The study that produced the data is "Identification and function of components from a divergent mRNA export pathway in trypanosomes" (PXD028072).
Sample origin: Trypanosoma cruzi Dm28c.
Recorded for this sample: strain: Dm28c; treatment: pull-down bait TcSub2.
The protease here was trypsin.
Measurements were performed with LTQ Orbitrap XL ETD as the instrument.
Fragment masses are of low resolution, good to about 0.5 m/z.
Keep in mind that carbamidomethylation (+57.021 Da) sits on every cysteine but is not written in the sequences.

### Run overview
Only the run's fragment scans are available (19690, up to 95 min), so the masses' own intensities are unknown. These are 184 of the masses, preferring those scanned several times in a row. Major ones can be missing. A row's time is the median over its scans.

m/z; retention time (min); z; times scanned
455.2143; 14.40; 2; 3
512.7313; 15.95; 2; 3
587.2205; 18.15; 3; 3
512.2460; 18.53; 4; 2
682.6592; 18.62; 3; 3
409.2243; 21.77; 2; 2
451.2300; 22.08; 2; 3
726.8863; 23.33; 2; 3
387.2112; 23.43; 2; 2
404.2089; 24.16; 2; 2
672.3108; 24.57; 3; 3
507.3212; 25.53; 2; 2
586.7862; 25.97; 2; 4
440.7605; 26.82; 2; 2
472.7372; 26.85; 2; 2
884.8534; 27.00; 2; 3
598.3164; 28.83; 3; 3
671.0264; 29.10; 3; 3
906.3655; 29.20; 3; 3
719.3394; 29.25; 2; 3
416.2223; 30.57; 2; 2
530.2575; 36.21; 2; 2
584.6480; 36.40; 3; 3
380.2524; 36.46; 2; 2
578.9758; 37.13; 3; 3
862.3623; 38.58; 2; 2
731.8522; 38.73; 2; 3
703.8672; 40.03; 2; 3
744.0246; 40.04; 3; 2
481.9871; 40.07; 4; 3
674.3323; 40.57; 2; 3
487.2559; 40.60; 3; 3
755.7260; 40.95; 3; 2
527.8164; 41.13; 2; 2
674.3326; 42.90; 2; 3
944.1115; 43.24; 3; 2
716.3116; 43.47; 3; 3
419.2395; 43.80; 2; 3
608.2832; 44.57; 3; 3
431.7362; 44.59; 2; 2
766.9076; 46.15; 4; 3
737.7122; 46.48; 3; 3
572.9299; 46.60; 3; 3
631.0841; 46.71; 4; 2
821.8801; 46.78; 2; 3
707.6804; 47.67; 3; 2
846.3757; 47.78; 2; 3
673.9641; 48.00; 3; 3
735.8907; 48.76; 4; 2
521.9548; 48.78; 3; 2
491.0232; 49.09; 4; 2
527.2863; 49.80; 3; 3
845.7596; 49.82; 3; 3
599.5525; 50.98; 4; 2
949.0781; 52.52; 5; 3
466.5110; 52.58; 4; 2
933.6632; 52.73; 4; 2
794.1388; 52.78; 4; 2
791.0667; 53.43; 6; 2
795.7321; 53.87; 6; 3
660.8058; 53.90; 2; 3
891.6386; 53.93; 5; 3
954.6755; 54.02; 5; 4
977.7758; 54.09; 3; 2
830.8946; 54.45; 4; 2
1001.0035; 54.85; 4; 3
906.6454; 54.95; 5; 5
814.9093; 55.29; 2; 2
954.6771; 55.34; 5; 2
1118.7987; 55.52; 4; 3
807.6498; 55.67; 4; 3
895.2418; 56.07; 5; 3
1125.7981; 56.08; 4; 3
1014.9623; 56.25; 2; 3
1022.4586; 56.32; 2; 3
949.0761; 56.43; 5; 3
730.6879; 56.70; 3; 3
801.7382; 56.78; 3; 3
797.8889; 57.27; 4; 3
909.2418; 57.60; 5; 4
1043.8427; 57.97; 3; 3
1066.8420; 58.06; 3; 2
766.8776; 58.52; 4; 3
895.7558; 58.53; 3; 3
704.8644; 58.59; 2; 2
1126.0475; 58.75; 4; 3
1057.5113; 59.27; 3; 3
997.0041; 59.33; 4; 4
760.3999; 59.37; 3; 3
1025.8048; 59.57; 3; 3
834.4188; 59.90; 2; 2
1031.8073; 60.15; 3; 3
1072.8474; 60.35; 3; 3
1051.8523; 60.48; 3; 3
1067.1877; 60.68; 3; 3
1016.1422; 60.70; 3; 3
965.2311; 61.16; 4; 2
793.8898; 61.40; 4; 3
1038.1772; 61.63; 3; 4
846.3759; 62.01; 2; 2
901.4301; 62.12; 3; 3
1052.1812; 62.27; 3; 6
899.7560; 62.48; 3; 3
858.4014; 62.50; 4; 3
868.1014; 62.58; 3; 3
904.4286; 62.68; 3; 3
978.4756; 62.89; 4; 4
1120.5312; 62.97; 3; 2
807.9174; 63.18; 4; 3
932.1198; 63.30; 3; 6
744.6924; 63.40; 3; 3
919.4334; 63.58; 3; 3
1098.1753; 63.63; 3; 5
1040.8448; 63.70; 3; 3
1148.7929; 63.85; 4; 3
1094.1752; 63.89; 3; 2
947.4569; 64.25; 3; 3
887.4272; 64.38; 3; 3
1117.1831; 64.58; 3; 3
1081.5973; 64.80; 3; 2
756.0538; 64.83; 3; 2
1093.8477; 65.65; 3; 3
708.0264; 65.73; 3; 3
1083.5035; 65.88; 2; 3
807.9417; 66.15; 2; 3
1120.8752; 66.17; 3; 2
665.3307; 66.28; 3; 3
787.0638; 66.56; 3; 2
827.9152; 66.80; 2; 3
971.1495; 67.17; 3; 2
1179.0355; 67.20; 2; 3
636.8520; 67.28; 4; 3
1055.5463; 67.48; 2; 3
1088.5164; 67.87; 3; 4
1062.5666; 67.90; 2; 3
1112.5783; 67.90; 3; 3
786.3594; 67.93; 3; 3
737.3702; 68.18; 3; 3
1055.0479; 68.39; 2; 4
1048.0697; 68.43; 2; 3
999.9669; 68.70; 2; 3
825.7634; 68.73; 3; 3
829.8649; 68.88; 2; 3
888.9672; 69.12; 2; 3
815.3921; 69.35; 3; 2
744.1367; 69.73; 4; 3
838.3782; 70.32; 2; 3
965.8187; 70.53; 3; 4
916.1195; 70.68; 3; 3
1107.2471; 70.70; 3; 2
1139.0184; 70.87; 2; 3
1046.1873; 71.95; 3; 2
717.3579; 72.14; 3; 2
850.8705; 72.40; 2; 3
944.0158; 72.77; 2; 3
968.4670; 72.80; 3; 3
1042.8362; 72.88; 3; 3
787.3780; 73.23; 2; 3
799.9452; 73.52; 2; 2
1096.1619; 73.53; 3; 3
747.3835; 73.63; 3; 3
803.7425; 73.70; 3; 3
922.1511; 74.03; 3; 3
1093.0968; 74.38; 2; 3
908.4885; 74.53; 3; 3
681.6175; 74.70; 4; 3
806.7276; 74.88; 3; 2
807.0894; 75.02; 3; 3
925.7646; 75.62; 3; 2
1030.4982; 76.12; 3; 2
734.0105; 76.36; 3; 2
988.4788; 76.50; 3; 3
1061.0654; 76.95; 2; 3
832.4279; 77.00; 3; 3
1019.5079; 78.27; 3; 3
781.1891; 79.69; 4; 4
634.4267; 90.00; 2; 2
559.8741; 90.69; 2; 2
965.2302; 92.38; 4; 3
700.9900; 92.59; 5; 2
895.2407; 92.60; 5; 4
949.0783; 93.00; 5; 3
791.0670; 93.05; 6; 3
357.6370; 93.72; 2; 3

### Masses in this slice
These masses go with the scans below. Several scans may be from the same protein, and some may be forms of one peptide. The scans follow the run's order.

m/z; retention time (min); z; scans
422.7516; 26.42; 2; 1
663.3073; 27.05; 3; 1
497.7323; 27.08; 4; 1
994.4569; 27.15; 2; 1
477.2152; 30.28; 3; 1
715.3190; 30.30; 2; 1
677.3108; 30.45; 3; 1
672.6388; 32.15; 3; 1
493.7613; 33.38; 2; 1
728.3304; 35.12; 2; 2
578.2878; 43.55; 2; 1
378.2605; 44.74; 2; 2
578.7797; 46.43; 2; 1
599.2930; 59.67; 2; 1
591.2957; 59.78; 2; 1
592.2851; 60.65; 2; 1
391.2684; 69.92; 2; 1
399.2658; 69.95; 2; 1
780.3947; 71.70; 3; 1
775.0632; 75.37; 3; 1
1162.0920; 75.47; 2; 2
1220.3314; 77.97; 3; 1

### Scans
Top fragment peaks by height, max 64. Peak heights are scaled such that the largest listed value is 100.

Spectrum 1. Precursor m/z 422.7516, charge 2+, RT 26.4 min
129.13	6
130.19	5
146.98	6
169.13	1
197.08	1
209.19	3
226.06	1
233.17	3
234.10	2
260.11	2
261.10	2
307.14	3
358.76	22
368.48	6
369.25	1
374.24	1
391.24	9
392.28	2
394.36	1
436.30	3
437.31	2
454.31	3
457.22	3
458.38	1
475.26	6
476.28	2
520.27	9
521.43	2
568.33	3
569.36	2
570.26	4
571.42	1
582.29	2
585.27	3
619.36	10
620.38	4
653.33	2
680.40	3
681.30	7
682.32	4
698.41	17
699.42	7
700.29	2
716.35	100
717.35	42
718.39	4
What each peak is:
146.98 → y1 +K
391.24 → y3 +ML
520.27 → y4 +E
619.36 → y5 +V
716.35 → y6 +P
358.76 → y6^2+
454.31 → b4
585.27 → b5 +M
698.41 → b6 +L
129.13 → y1-18
209.19 → b2-17
307.14 → b3-18
436.30 → b4-18
568.33 → b5-17
680.40 → b6-18
681.30 → b6-17
392.28 → y3 iso1
521.43 → y4 iso1
620.38 → y5 iso1
682.32 → b6-17 iso1
717.35 → y6 iso1
Ranking:
1. KPVEMLK (prob. 99%)
From: Uncharacterized protein (TCDM_06825, V5BFQ6)

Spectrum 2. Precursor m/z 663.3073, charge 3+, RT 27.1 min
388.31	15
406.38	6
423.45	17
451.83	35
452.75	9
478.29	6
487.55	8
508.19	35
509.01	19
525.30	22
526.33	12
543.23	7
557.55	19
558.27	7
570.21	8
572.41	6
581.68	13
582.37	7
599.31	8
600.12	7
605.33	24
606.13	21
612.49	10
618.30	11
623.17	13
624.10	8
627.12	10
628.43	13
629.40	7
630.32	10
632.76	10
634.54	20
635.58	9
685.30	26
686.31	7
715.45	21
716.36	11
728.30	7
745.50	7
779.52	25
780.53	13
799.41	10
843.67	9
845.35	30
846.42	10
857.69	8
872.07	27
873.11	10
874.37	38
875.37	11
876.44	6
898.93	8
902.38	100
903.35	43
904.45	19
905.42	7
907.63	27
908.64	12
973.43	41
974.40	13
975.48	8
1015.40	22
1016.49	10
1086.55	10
What each peak is:
388.31 → y3 +NVR
525.30 → y4 +H
685.30 → y5 +C
845.35 → y6 +C
902.38 → y7 +G
451.83 → y7^2+
1015.40 → y8 +I
508.19 → y8^2+
715.45 → y12^2+
779.52 → y13^2+ +K
843.67 → y14^2+ +Q
872.07 → y15^2+ +G
874.37 → b9
973.43 → b10 +V
1086.55 → b11 +I
728.30 → b8-17
478.29 → b10-18^2+
605.33 → y16^3+ or b17^3+
907.63 → y16^2+ or b17^2+
686.31 → y5 iso1
846.42 → y6 iso1
875.37 → b9 iso1
903.35 → y7 iso1
974.40 → b10 iso1
1016.49 → y8 iso1
Ranking:
1. SSAGQKDAEVIGCCHNVR (prob. 99%)
From: Uncharacterized protein (TCDM_06825, V5BFQ6)

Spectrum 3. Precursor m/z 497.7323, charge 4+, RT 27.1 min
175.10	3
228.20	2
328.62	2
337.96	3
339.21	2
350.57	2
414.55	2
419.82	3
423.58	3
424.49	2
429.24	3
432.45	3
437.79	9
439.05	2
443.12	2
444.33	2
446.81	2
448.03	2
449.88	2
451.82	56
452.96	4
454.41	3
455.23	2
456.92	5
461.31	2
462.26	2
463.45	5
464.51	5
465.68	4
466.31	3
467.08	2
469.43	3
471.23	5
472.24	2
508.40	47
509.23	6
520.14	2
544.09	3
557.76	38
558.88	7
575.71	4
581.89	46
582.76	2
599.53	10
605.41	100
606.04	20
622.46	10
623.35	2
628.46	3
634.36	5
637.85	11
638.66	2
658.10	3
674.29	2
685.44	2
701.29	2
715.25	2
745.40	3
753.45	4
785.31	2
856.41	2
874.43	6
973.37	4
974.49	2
Same neutral mass as scan 2, in a different charge state and at about the same time. Recurring here: scan 2's b9, b10, y7^2+, y8^2+ and y12^2+.
What each peak is:
451.82 → y7^2+
508.40 → y8^2+ +I
557.76 → y9^2+ +V
622.46 → y10^2+ +E
715.25 → y12^2+ +DA
581.89 → y15^3+ +GQK
674.29 → b7
745.40 → b8 +A
874.43 → b9 +E
437.79 → b9^2+
973.37 → b10 +V
605.41 → y16^3+ or b17^3+
974.49 → b10 iso1
Ranking:
1. SSAGQKDAEVIGCCHNVR (prob. 99%)
From: Uncharacterized protein (TCDM_06825, V5BFQ6)

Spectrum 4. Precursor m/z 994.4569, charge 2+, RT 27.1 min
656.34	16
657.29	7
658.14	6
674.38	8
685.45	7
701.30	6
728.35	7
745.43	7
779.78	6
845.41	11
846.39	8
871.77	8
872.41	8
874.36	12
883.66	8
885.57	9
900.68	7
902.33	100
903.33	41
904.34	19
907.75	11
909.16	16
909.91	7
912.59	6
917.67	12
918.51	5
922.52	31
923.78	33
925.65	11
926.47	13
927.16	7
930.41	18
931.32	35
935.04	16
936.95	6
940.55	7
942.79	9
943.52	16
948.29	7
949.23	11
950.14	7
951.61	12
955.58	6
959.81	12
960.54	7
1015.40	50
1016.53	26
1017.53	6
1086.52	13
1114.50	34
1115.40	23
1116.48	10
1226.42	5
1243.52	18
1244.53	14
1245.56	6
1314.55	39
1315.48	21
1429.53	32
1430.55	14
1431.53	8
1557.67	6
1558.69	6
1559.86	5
The same neutral mass as scan 2, in a different charge state and at about the same time. The peaks in common include scan 2's b9, b11, y6, y7, y8 and y15^2+.
What each peak is:
845.41 → y6
902.33 → y7 +G
1015.40 → y8 +I
1114.50 → y9 +V
1243.52 → y10 +E
1314.55 → y11 +A
1429.53 → y12 +D
1557.67 → y13 +K
871.77 → y15^2+ +GQ
674.38 → b7
745.43 → b8 +A
874.36 → b9 +E
1086.52 → b11 +VI
1226.42 → y10-17
656.34 → b7-18
728.35 → b8-17
903.33 → y7 iso1
1016.53 → y8 iso1
1115.40 → y9 iso1
1244.53 → y10 iso1
1315.48 → y11 iso1
1430.55 → y12 iso1
1558.69 → y13 iso1
Ranking:
1. SSAGQKDAEVIGCCHNVR (prob. 99%)
From: Uncharacterized protein (TCDM_06825, V5BFQ6)

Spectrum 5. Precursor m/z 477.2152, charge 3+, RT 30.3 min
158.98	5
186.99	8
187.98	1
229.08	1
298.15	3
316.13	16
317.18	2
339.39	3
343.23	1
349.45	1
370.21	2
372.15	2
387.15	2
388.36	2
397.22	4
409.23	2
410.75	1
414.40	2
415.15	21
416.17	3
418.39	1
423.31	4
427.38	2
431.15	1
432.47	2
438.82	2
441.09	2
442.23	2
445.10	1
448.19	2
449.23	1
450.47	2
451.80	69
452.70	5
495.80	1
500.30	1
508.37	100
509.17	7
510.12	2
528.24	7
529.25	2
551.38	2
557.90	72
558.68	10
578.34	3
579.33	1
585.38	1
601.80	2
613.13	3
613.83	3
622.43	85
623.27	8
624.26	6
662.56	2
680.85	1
Relative to scan 4, this peptide measures about 558.28 Da lighter. Moved by the same mass: scan 4's b8 to 186.99 (b2 here), b9 to 316.13 (b3 here), b11 to 528.24 (b5 here).
What each peak is:
423.31 → y6^2+
451.80 → y7^2+ +G
508.37 → y8^2+ +I
557.90 → y9^2+ +V
622.43 → y10^2+ +E
186.99 → b2 +DA
316.13 → b3 +E
415.15 → b4 +V
528.24 → b5 +I
298.15 → b3-18
397.22 → b4-18
416.17 → b4 iso1
529.25 → b5 iso1
Ranking:
1. DAEVIGCCHNVR (prob. 99%)
From: Uncharacterized protein (TCDM_06825, V5BFQ6)

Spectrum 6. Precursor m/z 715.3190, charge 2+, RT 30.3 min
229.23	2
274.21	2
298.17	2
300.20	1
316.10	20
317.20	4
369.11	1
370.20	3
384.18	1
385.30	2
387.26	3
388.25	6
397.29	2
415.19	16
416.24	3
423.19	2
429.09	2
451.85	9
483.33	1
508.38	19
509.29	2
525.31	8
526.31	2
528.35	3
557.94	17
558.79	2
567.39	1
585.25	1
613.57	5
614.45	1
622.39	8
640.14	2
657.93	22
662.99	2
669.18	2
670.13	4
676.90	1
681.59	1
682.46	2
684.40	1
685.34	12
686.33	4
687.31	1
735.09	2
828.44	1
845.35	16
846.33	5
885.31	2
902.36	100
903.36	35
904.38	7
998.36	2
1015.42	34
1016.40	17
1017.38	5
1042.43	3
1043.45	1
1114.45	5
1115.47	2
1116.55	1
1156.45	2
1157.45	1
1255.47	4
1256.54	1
Same neutral mass as scan 5, at another charge and at about the same time. Recurring here: that scan's b3, b4, b5, y6^2+, y7^2+, y8^2+, y9^2+ and y10^2+.
What each peak is:
274.21 → y2 +VR
388.25 → y3 +N
525.31 → y4 +H
685.34 → y5 +C
845.35 → y6 +C
423.19 → y6^2+
902.36 → y7 +G
451.85 → y7^2+
1015.42 → y8 +I
508.38 → y8^2+
1114.45 → y9 +V
557.94 → y9^2+
622.39 → y10^2+ +E
657.93 → y11^2+ +A
316.10 → b3 +DAE
415.19 → b4 +V
528.35 → b5 +I
585.25 → b6 +G
1042.43 → b9 +CCH
1156.45 → b10 +N
1255.47 → b11 +V
370.20 → y3-18
885.31 → y7-17
998.36 → y8-17
387.26 → a4
416.24 → b4 iso1
526.31 → y4 iso1
686.33 → y5 iso1
846.33 → y6 iso1
903.36 → y7 iso1
1016.40 → y8 iso1
1043.45 → b9 iso1
1115.47 → y9 iso1
1157.45 → b10 iso1
1256.54 → b11 iso1
Ranking:
1. DAEVIGCCHNVR (prob. 99%)
From: Uncharacterized protein (TCDM_06825, V5BFQ6)

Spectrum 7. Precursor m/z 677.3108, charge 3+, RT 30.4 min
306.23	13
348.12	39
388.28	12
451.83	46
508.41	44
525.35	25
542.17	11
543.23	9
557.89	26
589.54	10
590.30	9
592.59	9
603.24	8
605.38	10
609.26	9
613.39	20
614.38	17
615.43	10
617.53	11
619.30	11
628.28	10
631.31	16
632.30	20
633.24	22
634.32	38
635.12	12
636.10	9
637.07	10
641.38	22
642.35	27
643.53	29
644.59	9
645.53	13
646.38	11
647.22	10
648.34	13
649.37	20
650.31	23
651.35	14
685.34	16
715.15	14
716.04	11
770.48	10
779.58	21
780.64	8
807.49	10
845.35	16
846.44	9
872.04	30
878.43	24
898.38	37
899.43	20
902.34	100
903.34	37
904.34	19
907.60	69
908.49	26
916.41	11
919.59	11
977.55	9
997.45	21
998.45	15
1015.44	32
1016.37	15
Relative to scan 3, the neutral mass is about 42.01 Da heavier. Recurring here: that scan's y7^2+ and y9^2+. Moved by the same mass: scan 3's b9 to 916.41.
What each peak is:
388.28 → y3 +NVR
525.35 → y4 +H
685.34 → y5 +C
845.35 → y6 +C
902.34 → y7 +G
451.83 → y7^2+
557.89 → y9^2+ +VI
779.58 → y13^2+
872.04 → y15^2+ +GQ
907.60 → y16^2+ +A
634.32 → y17^3+ +S
916.41 → b9
508.41 → b10^2+ +V
898.38 → b9-18 or y16-18^2+
997.45 → y8-18 or b10-18
1015.44 → y8 or b10
846.44 → y6 iso1
903.34 → y7 iso1
Ranking:
1. (+42.01)-SSAGQKDAEVIGCCHNVR (prob. 85%)
From: Uncharacterized protein (TCDM_06825, V5BFQ6)

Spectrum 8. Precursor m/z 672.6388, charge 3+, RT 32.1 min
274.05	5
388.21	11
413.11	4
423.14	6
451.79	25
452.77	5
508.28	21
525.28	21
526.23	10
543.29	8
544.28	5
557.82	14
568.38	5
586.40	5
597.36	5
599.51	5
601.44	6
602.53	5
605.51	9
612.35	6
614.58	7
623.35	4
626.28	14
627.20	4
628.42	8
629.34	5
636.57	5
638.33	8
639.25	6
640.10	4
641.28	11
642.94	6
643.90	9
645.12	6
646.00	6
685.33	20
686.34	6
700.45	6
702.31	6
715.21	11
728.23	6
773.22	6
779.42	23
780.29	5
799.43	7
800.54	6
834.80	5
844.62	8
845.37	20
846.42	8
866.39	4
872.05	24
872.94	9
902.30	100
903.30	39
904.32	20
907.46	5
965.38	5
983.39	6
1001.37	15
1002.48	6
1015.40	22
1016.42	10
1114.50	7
Against scan 3, the neutral mass is about 27.99 Da heavier. Recurring here: that scan's y12^2+. Moved by the same mass: that scan's b7 to 702.31, b8 to 773.22, b10 to 1001.37.
What each peak is:
388.21 → y3 +NVR
525.28 → y4 +H
685.33 → y5 +C
845.37 → y6 +C
423.14 → y6^2+
902.30 → y7 +G
1015.40 → y8 +I
715.21 → y12^2+
779.42 → y13^2+ +K
907.46 → y16^2+ +AGQ
605.51 → y16^3+
274.05 → b3 +(+27.99)-SSA
702.31 → b7
773.22 → b8 +A
1001.37 → b10 +EV
586.40 → b12^2+ +IG
983.39 → b10-18
451.79 → b9^2+ or y7^2+
508.28 → y4-17 or y8^2+
557.82 → y9^2+ or b11^2+
872.05 → y15^2+ or b16^2+
526.23 → y4 iso1
686.34 → y5 iso1
846.42 → y6 iso1
903.30 → y7 iso1
1002.48 → b10 iso1
1016.42 → y8 iso1
Ranking:
1. (+27.99)-SSAGQKDAEVIGCCHNVR (prob. 50%)
2. SS(+27.99)AGQKDAEVIGCCHNVR (prob. 25%)
3. S(+27.99)SAGQKDAEVIGCCHNVR (prob. 15%)
From: Uncharacterized protein (TCDM_06825, V5BFQ6)

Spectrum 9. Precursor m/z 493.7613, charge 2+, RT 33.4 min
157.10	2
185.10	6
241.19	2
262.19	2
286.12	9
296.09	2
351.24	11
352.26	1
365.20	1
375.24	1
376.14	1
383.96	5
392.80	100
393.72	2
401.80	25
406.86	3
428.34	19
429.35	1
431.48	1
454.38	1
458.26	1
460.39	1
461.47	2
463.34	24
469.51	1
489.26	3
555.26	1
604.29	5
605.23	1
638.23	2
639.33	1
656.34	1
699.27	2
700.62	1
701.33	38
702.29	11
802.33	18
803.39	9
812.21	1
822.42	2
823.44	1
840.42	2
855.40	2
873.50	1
What each peak is:
375.24 → y3 +IDK
489.26 → y4 +N
604.29 → y5 +D
701.33 → y6 +P
351.24 → y6^2+
802.33 → y7 +T
401.80 → y7^2+
185.10 → b2 +LA
286.12 → b3 +T
840.42 → b8
392.80 → y7-18^2+
855.40 → y8-18
428.34 → y8-18^2+
822.42 → b8-18
605.23 → y5 iso1
702.29 → y6 iso1
803.39 → y7 iso1
Ranking:
1. LATPDNIDK (prob. 99%)
From: Uncharacterized protein (TCDM_06825, V5BFQ6)

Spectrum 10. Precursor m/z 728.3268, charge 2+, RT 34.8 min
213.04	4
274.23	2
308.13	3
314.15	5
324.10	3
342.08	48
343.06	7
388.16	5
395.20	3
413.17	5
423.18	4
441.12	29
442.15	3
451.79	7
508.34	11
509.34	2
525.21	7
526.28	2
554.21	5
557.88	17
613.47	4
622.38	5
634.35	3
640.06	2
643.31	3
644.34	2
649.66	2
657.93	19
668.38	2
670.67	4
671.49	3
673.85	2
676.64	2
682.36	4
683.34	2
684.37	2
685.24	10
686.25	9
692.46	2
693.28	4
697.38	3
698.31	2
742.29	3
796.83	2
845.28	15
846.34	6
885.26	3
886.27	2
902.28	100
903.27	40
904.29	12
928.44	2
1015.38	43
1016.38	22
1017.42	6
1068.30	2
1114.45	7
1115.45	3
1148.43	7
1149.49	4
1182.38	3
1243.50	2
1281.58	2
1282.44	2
Against scan 5, this peptide measures about 26.02 Da heavier. Shared peaks include scan 5's y7^2+, y8^2+, y9^2+ and y10^2+. Moved by the same mass: that scan's b2 to 213.04, b3 to 342.08, b4 to 441.12, b5 to 554.21.
What each peak is:
388.16 → y3 +NVR
525.21 → y4 +H
685.24 → y5 +C
845.28 → y6 +C
902.28 → y7 +G
451.79 → y7^2+
1015.38 → y8 +I
508.34 → y8^2+
1114.45 → y9 +V
557.88 → y9^2+
1243.50 → y10 +E
622.38 → y10^2+
657.93 → y11^2+ +A
213.04 → b2 +(+26.02)-DA
342.08 → b3 +E
441.12 → b4 +V
554.21 → b5 +I
1068.30 → b9
1182.38 → b10 +N
1281.58 → b11 +V
885.26 → y7-17
324.10 → b3-18
314.15 → a3
413.17 → a4
442.15 → b4 iso1
846.34 → y6 iso1
903.27 → y7 iso1
1016.38 → y8 iso1
1115.45 → y9 iso1
Ranking:
1. (+26.02)-DAEVIGCCHNVR (prob. 90%)
From: Uncharacterized protein (TCDM_06825, V5BFQ6)

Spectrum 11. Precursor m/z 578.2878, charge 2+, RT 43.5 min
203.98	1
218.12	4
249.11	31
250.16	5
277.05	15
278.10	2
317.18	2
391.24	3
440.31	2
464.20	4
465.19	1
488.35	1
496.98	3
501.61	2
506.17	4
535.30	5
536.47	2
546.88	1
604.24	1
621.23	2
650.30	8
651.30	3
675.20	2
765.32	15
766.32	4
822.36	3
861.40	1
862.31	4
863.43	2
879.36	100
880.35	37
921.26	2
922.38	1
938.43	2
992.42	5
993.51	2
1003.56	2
What each peak is:
218.12 → y2 +AK
317.18 → y3 +V
464.20 → y4 +F
535.30 → y5 +A
650.30 → y6 +D
765.32 → y7 +D
879.36 → y8 +N
496.98 → y9^2+ +L
277.05 → b2 +YL
391.24 → b3 +N
506.17 → b4 +D
621.23 → b5 +D
938.43 → b8 +AFV
861.40 → y8-18
862.31 → y8-17
822.36 → b7-17
921.26 → b8-17
249.11 → a2
465.19 → y4 iso1
536.47 → y5 iso1
651.30 → y6 iso1
766.32 → y7 iso1
863.43 → y8-17 iso1
880.35 → y8 iso1
922.38 → b8-17 iso1
Ranking:
1. YLNDDAFVAK (prob. 99%)
From: Uncharacterized protein (TCDM_06825, V5BFQ6)

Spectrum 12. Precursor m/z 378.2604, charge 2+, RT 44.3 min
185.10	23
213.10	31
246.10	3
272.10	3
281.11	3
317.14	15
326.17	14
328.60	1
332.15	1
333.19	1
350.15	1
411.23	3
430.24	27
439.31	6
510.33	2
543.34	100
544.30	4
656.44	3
What each peak is:
246.10 → y2 +AR
317.14 → y3 +A
430.24 → y4 +L
543.34 → y5 +L
272.10 → y5^2+
656.44 → y6 +L
213.10 → b2 +VL
326.17 → b3 +L
439.31 → b4 +L
510.33 → b5 +A
185.10 → a2
411.23 → a4
544.30 → y5 iso1
Ranking:
1. VLLLAAR (prob. 99%)
From: Uncharacterized protein (TCDM_06825, V5BFQ6)

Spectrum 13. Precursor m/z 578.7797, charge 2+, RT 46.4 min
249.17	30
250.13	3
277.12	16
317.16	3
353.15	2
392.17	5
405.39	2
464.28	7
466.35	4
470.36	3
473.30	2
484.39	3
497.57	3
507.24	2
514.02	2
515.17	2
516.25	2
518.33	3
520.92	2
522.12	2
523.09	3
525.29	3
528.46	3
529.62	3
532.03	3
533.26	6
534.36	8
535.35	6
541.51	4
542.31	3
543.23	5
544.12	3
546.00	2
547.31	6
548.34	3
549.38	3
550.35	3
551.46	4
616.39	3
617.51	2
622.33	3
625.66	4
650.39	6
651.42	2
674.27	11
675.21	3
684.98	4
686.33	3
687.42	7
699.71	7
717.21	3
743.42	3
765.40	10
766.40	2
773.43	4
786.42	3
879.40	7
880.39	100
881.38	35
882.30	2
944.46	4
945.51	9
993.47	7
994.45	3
Against scan 11, this peptide measures about 0.98 Da heavier. Shared peaks include that scan's b2, y3, y4, y6 and y7.
What each peak is:
317.16 → y3 +VAK
464.28 → y4 +F
650.39 → y6 +DA
765.40 → y7 +D
880.39 → y8 +N(+0.98)
277.12 → b2 +YL
392.17 → b3 +N(+0.98)
507.24 → b4 +D
622.33 → b5 +D
518.33 → y5-17
249.17 → a2
651.42 → y6 iso1
766.40 → y7 iso1
881.38 → y8 iso1
Ranking:
1. YLN(+0.98)DDAFVAK (prob. 99%)
From: Uncharacterized protein (TCDM_06825, V5BFQ6)

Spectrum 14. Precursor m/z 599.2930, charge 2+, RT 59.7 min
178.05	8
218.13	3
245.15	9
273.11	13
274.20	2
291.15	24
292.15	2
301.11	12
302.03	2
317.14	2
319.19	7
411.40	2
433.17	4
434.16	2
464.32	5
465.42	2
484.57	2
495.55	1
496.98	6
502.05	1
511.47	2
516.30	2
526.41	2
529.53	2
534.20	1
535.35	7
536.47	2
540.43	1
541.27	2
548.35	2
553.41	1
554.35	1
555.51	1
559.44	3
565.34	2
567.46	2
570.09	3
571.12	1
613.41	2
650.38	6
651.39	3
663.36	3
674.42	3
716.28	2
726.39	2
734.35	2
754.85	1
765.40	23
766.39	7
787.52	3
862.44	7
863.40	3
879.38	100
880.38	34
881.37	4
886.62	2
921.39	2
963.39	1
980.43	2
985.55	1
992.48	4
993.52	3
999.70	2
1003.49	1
Relative to scan 11, this peptide measures about 42.01 Da heavier. Recurring here: that scan's y2, y4, y5, y6, y7 and y8. Shifted by that mass: that scan's b2 to 319.19, b3 to 433.17, b4 to 548.35, b5 to 663.36, b8 to 980.43.
What each peak is:
218.13 → y2 +AK
464.32 → y4 +FV
535.35 → y5 +A
650.38 → y6 +D
765.40 → y7 +D
879.38 → y8 +N
992.48 → y9 +L
319.19 → b2 +(+42.01)-YL
433.17 → b3 +N
548.35 → b4 +D
663.36 → b5 +D
734.35 → b6 +A
881.37 → b7 +F
980.43 → b8 +V
862.44 → y8-17
301.11 → b2-18
716.28 → b6-18
178.05 → a1
291.15 → a2
434.16 → b3 iso1
465.42 → y4 iso1
536.47 → y5 iso1
651.39 → y6 iso1
766.39 → y7 iso1
880.38 → y8 iso1
993.52 → y9 iso1
Ranking:
1. (+42.01)-YLNDDAFVAK (prob. 75%)
From: Uncharacterized protein (TCDM_06825, V5BFQ6), if the peptide is right

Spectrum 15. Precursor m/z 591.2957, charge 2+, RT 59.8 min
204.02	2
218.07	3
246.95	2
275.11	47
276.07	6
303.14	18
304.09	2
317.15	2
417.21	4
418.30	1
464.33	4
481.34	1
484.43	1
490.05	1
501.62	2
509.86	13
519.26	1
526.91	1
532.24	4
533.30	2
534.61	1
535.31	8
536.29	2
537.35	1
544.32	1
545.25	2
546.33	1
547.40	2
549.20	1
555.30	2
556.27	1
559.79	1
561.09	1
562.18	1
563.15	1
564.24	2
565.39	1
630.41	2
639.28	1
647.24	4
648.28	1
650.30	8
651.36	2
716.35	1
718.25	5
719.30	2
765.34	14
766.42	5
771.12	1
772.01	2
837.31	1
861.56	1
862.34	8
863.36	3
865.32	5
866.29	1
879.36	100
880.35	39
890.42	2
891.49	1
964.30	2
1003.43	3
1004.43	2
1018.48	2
Against scan 11, the neutral mass is about 26.02 Da heavier. Shared peaks include scan 11's y2, y4, y5, y6, y7 and y8. Moved by the same mass: scan 11's b2 to 303.14, b3 to 417.21, b4 to 532.24, b5 to 647.24, b8 to 964.30.
What each peak is:
218.07 → y2 +AK
464.33 → y4 +FV
535.31 → y5 +A
650.30 → y6 +D
765.34 → y7 +D
879.36 → y8 +N
303.14 → b2 +(+26.02)-YL
417.21 → b3 +N
532.24 → b4 +D
647.24 → b5 +D
718.25 → b6 +A
865.32 → b7 +F
964.30 → b8 +V
862.34 → y8-17
275.11 → a2
418.30 → b3 iso1
533.30 → b4 iso1
536.29 → y5 iso1
648.28 → b5 iso1
651.36 → y6 iso1
719.30 → b6 iso1
766.42 → y7 iso1
863.36 → y8-17 iso1
866.29 → b7 iso1
880.35 → y8 iso1
Ranking:
1. (+26.02)-YLNDDAFVAK (prob. 70%)
From: Uncharacterized protein (TCDM_06825, V5BFQ6), if the peptide is right

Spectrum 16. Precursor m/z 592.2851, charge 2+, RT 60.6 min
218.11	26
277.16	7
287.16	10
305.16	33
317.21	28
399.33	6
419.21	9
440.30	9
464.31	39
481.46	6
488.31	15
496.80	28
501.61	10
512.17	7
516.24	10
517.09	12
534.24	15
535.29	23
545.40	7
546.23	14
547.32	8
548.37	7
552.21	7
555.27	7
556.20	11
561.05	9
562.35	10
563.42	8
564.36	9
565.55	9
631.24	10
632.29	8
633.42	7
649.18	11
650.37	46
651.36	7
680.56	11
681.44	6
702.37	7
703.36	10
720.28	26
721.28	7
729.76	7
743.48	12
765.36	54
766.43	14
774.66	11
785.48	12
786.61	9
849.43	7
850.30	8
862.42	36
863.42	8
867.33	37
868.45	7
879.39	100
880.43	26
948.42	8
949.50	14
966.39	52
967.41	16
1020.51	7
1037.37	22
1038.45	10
Relative to scan 11, this peptide measures about 27.99 Da heavier. The peaks in common include scan 11's y2, y3, y4, y5, y6, y7, y8 and y9^2+. Moved by the same mass: that scan's b2 to 305.16, b3 to 419.21, b4 to 534.24, b5 to 649.18, b8 to 966.39.
What each peak is:
218.11 → y2 +AK
317.21 → y3 +V
464.31 → y4 +F
535.29 → y5 +A
650.37 → y6 +D
765.36 → y7 +D
879.39 → y8 +N
440.30 → y8^2+
496.80 → y9^2+ +L
305.16 → b2 +(+27.99)-YL
419.21 → b3 +N
534.24 → b4 +D
649.18 → b5 +D
720.28 → b6 +A
867.33 → b7 +F
966.39 → b8 +V
1037.37 → b9 +A
862.42 → y8-17
287.16 → b2-18
516.24 → b4-18
517.09 → b4-17
631.24 → b5-18
702.37 → b6-18
849.43 → b7-18
850.30 → b7-17
948.42 → b8-18
1020.51 → b9-17
277.16 → a2
651.36 → y6 iso1
721.28 → b6 iso1
766.43 → y7 iso1
863.42 → y8-17 iso1
868.45 → b7 iso1
880.43 → y8 iso1
967.41 → b8 iso1
1038.45 → b9 iso1
Ranking:
1. (+27.99)-YLNDDAFVAK (prob. 85%)
From: Uncharacterized protein (TCDM_06825, V5BFQ6)

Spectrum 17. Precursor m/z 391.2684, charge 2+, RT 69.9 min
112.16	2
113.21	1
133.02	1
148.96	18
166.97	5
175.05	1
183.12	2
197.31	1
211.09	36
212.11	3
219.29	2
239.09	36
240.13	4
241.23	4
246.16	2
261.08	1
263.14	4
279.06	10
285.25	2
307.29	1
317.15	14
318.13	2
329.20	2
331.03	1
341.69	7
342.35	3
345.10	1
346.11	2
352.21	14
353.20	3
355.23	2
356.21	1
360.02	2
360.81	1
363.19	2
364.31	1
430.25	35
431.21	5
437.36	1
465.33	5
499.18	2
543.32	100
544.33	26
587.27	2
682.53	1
Relative to scan 12, the neutral mass is about 26.02 Da heavier. Shared peaks include that scan's y3, y4 and y5. Moved by the same mass: scan 12's b2 to 239.09, b3 to 352.21, b4 to 465.33.
What each peak is:
317.15 → y3 +AAR
430.25 → y4 +L
543.32 → y5 +L
239.09 → b2 +(+26.02)-VL
352.21 → b3 +L
465.33 → b4 +L
211.09 → a2
353.20 → b3 iso1
431.21 → y4 iso1
544.33 → y5 iso1
Ranking:
1. (+26.02)-VLLLAAR (prob. 55%)
From: Uncharacterized protein (TCDM_06825, V5BFQ6), if the peptide is right

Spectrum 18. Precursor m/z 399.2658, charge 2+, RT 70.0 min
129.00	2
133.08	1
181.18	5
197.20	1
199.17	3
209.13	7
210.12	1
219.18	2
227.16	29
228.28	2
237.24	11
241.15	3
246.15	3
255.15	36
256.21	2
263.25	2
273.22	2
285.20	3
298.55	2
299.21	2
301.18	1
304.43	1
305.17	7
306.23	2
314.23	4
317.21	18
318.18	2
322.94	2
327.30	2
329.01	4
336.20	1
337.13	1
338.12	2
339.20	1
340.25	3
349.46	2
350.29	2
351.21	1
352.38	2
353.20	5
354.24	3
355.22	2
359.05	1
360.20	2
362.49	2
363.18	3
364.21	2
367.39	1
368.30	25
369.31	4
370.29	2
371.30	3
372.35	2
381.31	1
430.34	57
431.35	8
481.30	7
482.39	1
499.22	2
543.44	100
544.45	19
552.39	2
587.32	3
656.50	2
Compared with scan 12, the neutral mass is about 42.01 Da heavier. Shared peaks include scan 12's y2, y3, y4, y5 and y6. Shifted by that mass: that scan's b2 to 255.15, b3 to 368.30, b4 to 481.30, b5 to 552.39.
What each peak is:
246.15 → y2 +AR
317.21 → y3 +A
430.34 → y4 +L
543.44 → y5 +L
656.50 → y6 +L
255.15 → b2 +(+42.01)-VL
368.30 → b3 +L
481.30 → b4 +L
552.39 → b5 +A
237.24 → b2-18
350.29 → b3-18
227.16 → a2
340.25 → a3
369.31 → b3 iso1
431.35 → y4 iso1
482.39 → b4 iso1
544.45 → y5 iso1
Ranking:
1. (+42.01)-VLLLAAR (prob. 85%)
From: Uncharacterized protein (TCDM_06825, V5BFQ6)

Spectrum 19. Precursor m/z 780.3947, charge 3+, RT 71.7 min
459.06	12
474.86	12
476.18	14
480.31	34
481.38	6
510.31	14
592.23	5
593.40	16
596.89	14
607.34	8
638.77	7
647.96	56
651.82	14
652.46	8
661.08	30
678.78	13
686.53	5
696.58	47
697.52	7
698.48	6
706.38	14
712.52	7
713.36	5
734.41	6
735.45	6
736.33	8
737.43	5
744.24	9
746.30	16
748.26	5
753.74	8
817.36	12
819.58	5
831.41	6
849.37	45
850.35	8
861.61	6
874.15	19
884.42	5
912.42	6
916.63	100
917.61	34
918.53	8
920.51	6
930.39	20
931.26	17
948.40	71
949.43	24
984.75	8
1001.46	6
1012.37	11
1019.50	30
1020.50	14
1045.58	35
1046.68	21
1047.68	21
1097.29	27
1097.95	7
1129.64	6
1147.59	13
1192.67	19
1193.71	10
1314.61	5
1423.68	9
What each peak is:
480.31 → y4
593.40 → y5 +I
706.38 → y6 +L
819.58 → y7 +L
916.63 → y8 +P
459.06 → y8^2+
1045.58 → y9 +E
1192.67 → y10 +M(+15.99)
596.89 → y10^2+
661.08 → y11^2+ +Q
696.58 → y12^2+ +A
746.30 → y13^2+ +V
607.34 → b5
736.33 → b6 +E
849.37 → b7 +L
948.40 → b8 +V
474.86 → b8^2+
1019.50 → b9 +A
510.31 → b9^2+
1147.59 → b10 +Q
647.96 → b11^2+ +M(+15.99)
1423.68 → b12 +E
712.52 → b12^2+
817.36 → b14^2+ +PL
874.15 → b15^2+ +L
1012.37 → b17^2+ +IY
1097.29 → b19^2+ +AV
831.41 → b7-18
1001.46 → b9-18
638.77 → b11-18^2+
920.51 → a8
930.39 → b8-18 or b16^2+
481.38 → y4 iso1
850.35 → b7 iso1
917.61 → y8 iso1
949.43 → b8 iso1
1020.50 → b9 iso1
1046.68 → y9 iso1
1193.71 → y10 iso1
Ranking:
1. CM(+15.99)GLEELVAQM(+15.99)EPLLIYAVK (prob. 99%)
From: Uncharacterized protein (TCDM_06825, V5BFQ6)

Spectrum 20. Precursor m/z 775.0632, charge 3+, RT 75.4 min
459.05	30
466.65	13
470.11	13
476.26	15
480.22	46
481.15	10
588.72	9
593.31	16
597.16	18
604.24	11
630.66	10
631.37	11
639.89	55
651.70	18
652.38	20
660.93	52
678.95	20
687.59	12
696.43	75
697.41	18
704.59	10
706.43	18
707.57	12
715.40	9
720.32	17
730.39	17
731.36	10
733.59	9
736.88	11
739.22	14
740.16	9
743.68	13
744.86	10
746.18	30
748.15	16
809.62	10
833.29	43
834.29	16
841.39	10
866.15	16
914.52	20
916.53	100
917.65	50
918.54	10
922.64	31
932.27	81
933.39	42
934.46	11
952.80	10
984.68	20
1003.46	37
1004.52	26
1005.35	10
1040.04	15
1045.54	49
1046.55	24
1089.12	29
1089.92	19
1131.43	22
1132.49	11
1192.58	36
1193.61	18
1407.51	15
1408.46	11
Against scan 19, the neutral mass is about 15.99 Da lighter. Shared peaks include that scan's y5, y6, y8, y9, y10, y11^2+, y12^2+ and y13^2+. Shifted by that mass: scan 19's b6 to 720.32, b7 to 833.29, b8 to 932.27, b9 to 1003.46, b10 to 1131.43.
What each peak is:
480.22 → y4
593.31 → y5 +I
706.43 → y6 +L
916.53 → y8 +PL
1045.54 → y9 +E
1192.58 → y10 +M(+15.99)
660.93 → y11^2+ +Q
696.43 → y12^2+ +A
746.18 → y13^2+ +V
720.32 → b6
833.29 → b7 +L
932.27 → b8 +V
1003.46 → b9 +A
1131.43 → b10 +Q
639.89 → b11^2+ +M(+15.99)
1407.51 → b12 +E
809.62 → b14^2+ +PL
922.64 → b16^2+ +LI
1089.12 → b19^2+ +YAV
630.66 → b11-18^2+
481.15 → y4 iso1
834.29 → b7 iso1
917.65 → y8 iso1
933.39 → b8 iso1
1004.52 → b9 iso1
1046.55 → y9 iso1
1132.49 → b10 iso1
1193.61 → y10 iso1
1408.46 → b12 iso1
Ranking:
1. CMGLEELVAQM(+15.99)EPLLIYAVK (prob. 99%)
From: Uncharacterized protein (TCDM_06825, V5BFQ6)

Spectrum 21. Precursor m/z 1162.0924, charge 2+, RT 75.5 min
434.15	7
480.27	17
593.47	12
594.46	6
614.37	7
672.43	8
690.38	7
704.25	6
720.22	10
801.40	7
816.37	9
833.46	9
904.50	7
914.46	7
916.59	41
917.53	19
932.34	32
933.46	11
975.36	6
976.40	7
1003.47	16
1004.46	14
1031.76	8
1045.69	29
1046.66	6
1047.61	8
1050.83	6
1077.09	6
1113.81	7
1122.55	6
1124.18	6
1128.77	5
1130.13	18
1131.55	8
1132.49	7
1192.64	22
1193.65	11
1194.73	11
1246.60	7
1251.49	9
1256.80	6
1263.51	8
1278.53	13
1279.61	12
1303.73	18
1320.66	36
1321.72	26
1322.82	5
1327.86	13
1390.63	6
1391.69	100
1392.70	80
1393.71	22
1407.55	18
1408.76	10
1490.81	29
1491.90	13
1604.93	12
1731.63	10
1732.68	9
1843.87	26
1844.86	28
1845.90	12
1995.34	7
The same neutral mass as scan 20, at another charge and at about the same time. Recurring here: that scan's b9, b10, b12, y4, y5, y8, y9 and y10.
What each peak is:
480.27 → y4
593.47 → y5 +I
916.59 → y8 +PLL
1045.69 → y9 +E
1192.64 → y10 +M(+15.99)
1320.66 → y11 +Q
1391.69 → y12 +A
1490.81 → y13 +V
720.22 → b6
833.46 → b7 +L
932.34 → b8 +V
1003.47 → b9 +A
1131.55 → b10 +Q
1278.53 → b11 +M(+15.99)
1407.55 → b12 +E
1843.87 → b16
801.40 → y7-18
1303.73 → y11-17
914.46 → b8-18
1390.63 → b12-17
434.15 → a4
904.50 → a8
975.36 → a9
594.46 → y5 iso1
917.53 → y8 iso1
933.46 → b8 iso1
1046.66 → y9 iso1
1132.49 → b10 iso1
1193.65 → y10 iso1
1279.61 → b11 iso1
1321.72 → y11 iso1
1392.70 → y12 iso1
1491.90 → y13 iso1
1844.86 → b16 iso1
Ranking:
1. CMGLEELVAQM(+15.99)EPLLIYAVK (prob. 99%)
From: Uncharacterized protein (TCDM_06825, V5BFQ6)

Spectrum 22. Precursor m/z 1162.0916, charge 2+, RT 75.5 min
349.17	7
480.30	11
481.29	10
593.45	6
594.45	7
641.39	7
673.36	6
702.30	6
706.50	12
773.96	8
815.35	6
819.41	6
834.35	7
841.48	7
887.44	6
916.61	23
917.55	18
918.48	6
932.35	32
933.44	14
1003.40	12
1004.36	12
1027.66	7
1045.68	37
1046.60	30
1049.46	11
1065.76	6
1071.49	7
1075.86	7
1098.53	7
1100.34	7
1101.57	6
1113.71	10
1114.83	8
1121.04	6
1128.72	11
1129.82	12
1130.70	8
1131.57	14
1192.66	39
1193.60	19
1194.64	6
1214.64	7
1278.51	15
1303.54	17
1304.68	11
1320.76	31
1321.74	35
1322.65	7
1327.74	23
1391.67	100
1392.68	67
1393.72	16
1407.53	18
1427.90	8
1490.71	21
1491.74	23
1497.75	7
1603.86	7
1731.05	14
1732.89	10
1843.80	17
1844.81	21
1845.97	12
The same neutral mass as scan 20, at another charge and at about the same time. Shared peaks include scan 20's b10, b12, y4, y5, y6, y8, y9 and y10.
What each peak is:
480.30 → y4
593.45 → y5 +I
706.50 → y6 +L
819.41 → y7 +L
916.61 → y8 +P
1045.68 → y9 +E
1192.66 → y10 +M(+15.99)
1320.76 → y11 +Q
1391.67 → y12 +A
1490.71 → y13 +V
1603.86 → y14 +L
1732.89 → y15 +E
349.17 → b3 +CMG
932.35 → b8
1003.40 → b9 +A
1131.57 → b10 +Q
1278.51 → b11 +M(+15.99)
1407.53 → b12 +E
1843.80 → b16
1027.66 → y9-18
1303.54 → y11-17
1844.81 → y16-17
702.30 → b6-18
815.35 → b7-18
933.44 → b8 iso1
1046.60 → y9 iso1
1193.60 → y10 iso1
1304.68 → y11-17 iso1
1392.68 → y12 iso1
1491.74 → y13 iso1
1845.97 → y16-17 iso1
Ranking:
1. CMGLEELVAQM(+15.99)EPLLIYAVK (prob. 99%)
From: Uncharacterized protein (TCDM_06825, V5BFQ6)

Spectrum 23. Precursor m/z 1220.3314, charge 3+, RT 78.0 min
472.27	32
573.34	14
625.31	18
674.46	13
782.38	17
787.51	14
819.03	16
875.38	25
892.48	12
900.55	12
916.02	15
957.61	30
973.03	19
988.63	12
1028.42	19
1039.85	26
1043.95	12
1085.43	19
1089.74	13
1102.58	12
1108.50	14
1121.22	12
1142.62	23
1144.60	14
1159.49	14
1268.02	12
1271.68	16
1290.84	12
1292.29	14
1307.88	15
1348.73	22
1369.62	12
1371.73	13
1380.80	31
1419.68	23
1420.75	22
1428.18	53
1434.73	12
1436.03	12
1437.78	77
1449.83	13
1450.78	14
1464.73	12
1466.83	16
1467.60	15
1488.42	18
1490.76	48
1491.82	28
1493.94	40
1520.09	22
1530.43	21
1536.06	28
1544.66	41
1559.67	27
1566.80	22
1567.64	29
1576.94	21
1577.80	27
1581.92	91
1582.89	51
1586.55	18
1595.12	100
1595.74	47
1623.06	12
What each peak is:
472.27 → y4
573.34 → y5 +T
674.46 → y6 +T
787.51 → y7 +L
900.55 → y8 +L
957.61 → y9 +G
1028.42 → y10 +A
1581.92 → y15
1085.43 → y20^2+
1559.67 → y30^2+
1348.73 → b13
1419.68 → b14 +A
1490.76 → b15 +A
1466.83 → y14-18
1039.85 → b20^2+ or y30^3+
1420.75 → b14 iso1
1491.82 → b15 iso1
1582.89 → y15 iso1
Ranking:
1. VLESLSIIGEHIGAAPYDIVPVLEDAGLLTTPVEK (prob. 90%)
From: Uncharacterized protein (TCDM_06825, V5BFQ6)

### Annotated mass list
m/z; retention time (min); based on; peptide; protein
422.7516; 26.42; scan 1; KPVEMLK; Uncharacterized protein (V5BFQ6)
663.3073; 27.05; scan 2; SSAGQKDAEVIGCCHNVR; Uncharacterized protein (V5BFQ6)
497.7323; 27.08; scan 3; SSAGQKDAEVIGCCHNVR; Uncharacterized protein (V5BFQ6)
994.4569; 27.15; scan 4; SSAGQKDAEVIGCCHNVR; Uncharacterized protein (V5BFQ6)
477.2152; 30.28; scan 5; DAEVIGCCHNVR; Uncharacterized protein (V5BFQ6)
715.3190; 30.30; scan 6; DAEVIGCCHNVR; Uncharacterized protein (V5BFQ6)
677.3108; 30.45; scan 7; (+42.01)-SSAGQKDAEVIGCCHNVR; Uncharacterized protein (V5BFQ6)
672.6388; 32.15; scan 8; (+27.99)-SSAGQKDAEVIGCCHNVR (site uncertain); Uncharacterized protein (V5BFQ6)
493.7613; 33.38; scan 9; LATPDNIDK; Uncharacterized protein (V5BFQ6)
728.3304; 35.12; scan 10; (+26.02)-DAEVIGCCHNVR; Uncharacterized protein (V5BFQ6)
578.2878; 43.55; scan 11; YLNDDAFVAK; Uncharacterized protein (V5BFQ6)
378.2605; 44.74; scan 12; VLLLAAR; Uncharacterized protein (V5BFQ6)
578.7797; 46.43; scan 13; YLN(+0.98)DDAFVAK; Uncharacterized protein (V5BFQ6)
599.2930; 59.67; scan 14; (+42.01)-YLNDDAFVAK (uncertain); Uncharacterized protein (V5BFQ6), if the peptide is right
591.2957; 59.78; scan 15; (+26.02)-YLNDDAFVAK (uncertain); Uncharacterized protein (V5BFQ6), if the peptide is right
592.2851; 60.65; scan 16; (+27.99)-YLNDDAFVAK; Uncharacterized protein (V5BFQ6)
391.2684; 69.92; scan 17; (+26.02)-VLLLAAR (uncertain); Uncharacterized protein (V5BFQ6), if the peptide is right
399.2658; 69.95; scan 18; (+42.01)-VLLLAAR; Uncharacterized protein (V5BFQ6)
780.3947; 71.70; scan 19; CM(+15.99)GLEELVAQM(+15.99)EPLLIYAVK; Uncharacterized protein (V5BFQ6)
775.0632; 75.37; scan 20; CMGLEELVAQM(+15.99)EPLLIYAVK; Uncharacterized protein (V5BFQ6)
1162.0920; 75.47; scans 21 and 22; CMGLEELVAQM(+15.99)EPLLIYAVK; Uncharacterized protein (V5BFQ6)
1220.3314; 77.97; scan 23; VLESLSIIGEHIGAAPYDIVPVLEDAGLLTTPVEK; Uncharacterized protein (V5BFQ6)

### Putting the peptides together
- Scans 1, 2, 3, 4, 5, 6, 7, 8, 9, 10, 11, 12, 13, 16, 18, 19, 20, 21, 22 and 23: 8 peptides of Uncharacterized protein (TCDM_06825, V5BFQ6). These scans cover residues 297-331, 342-357, 397-433 and 439-456 of its 562 residues. Scans 14, 15 and 17 may belong here too.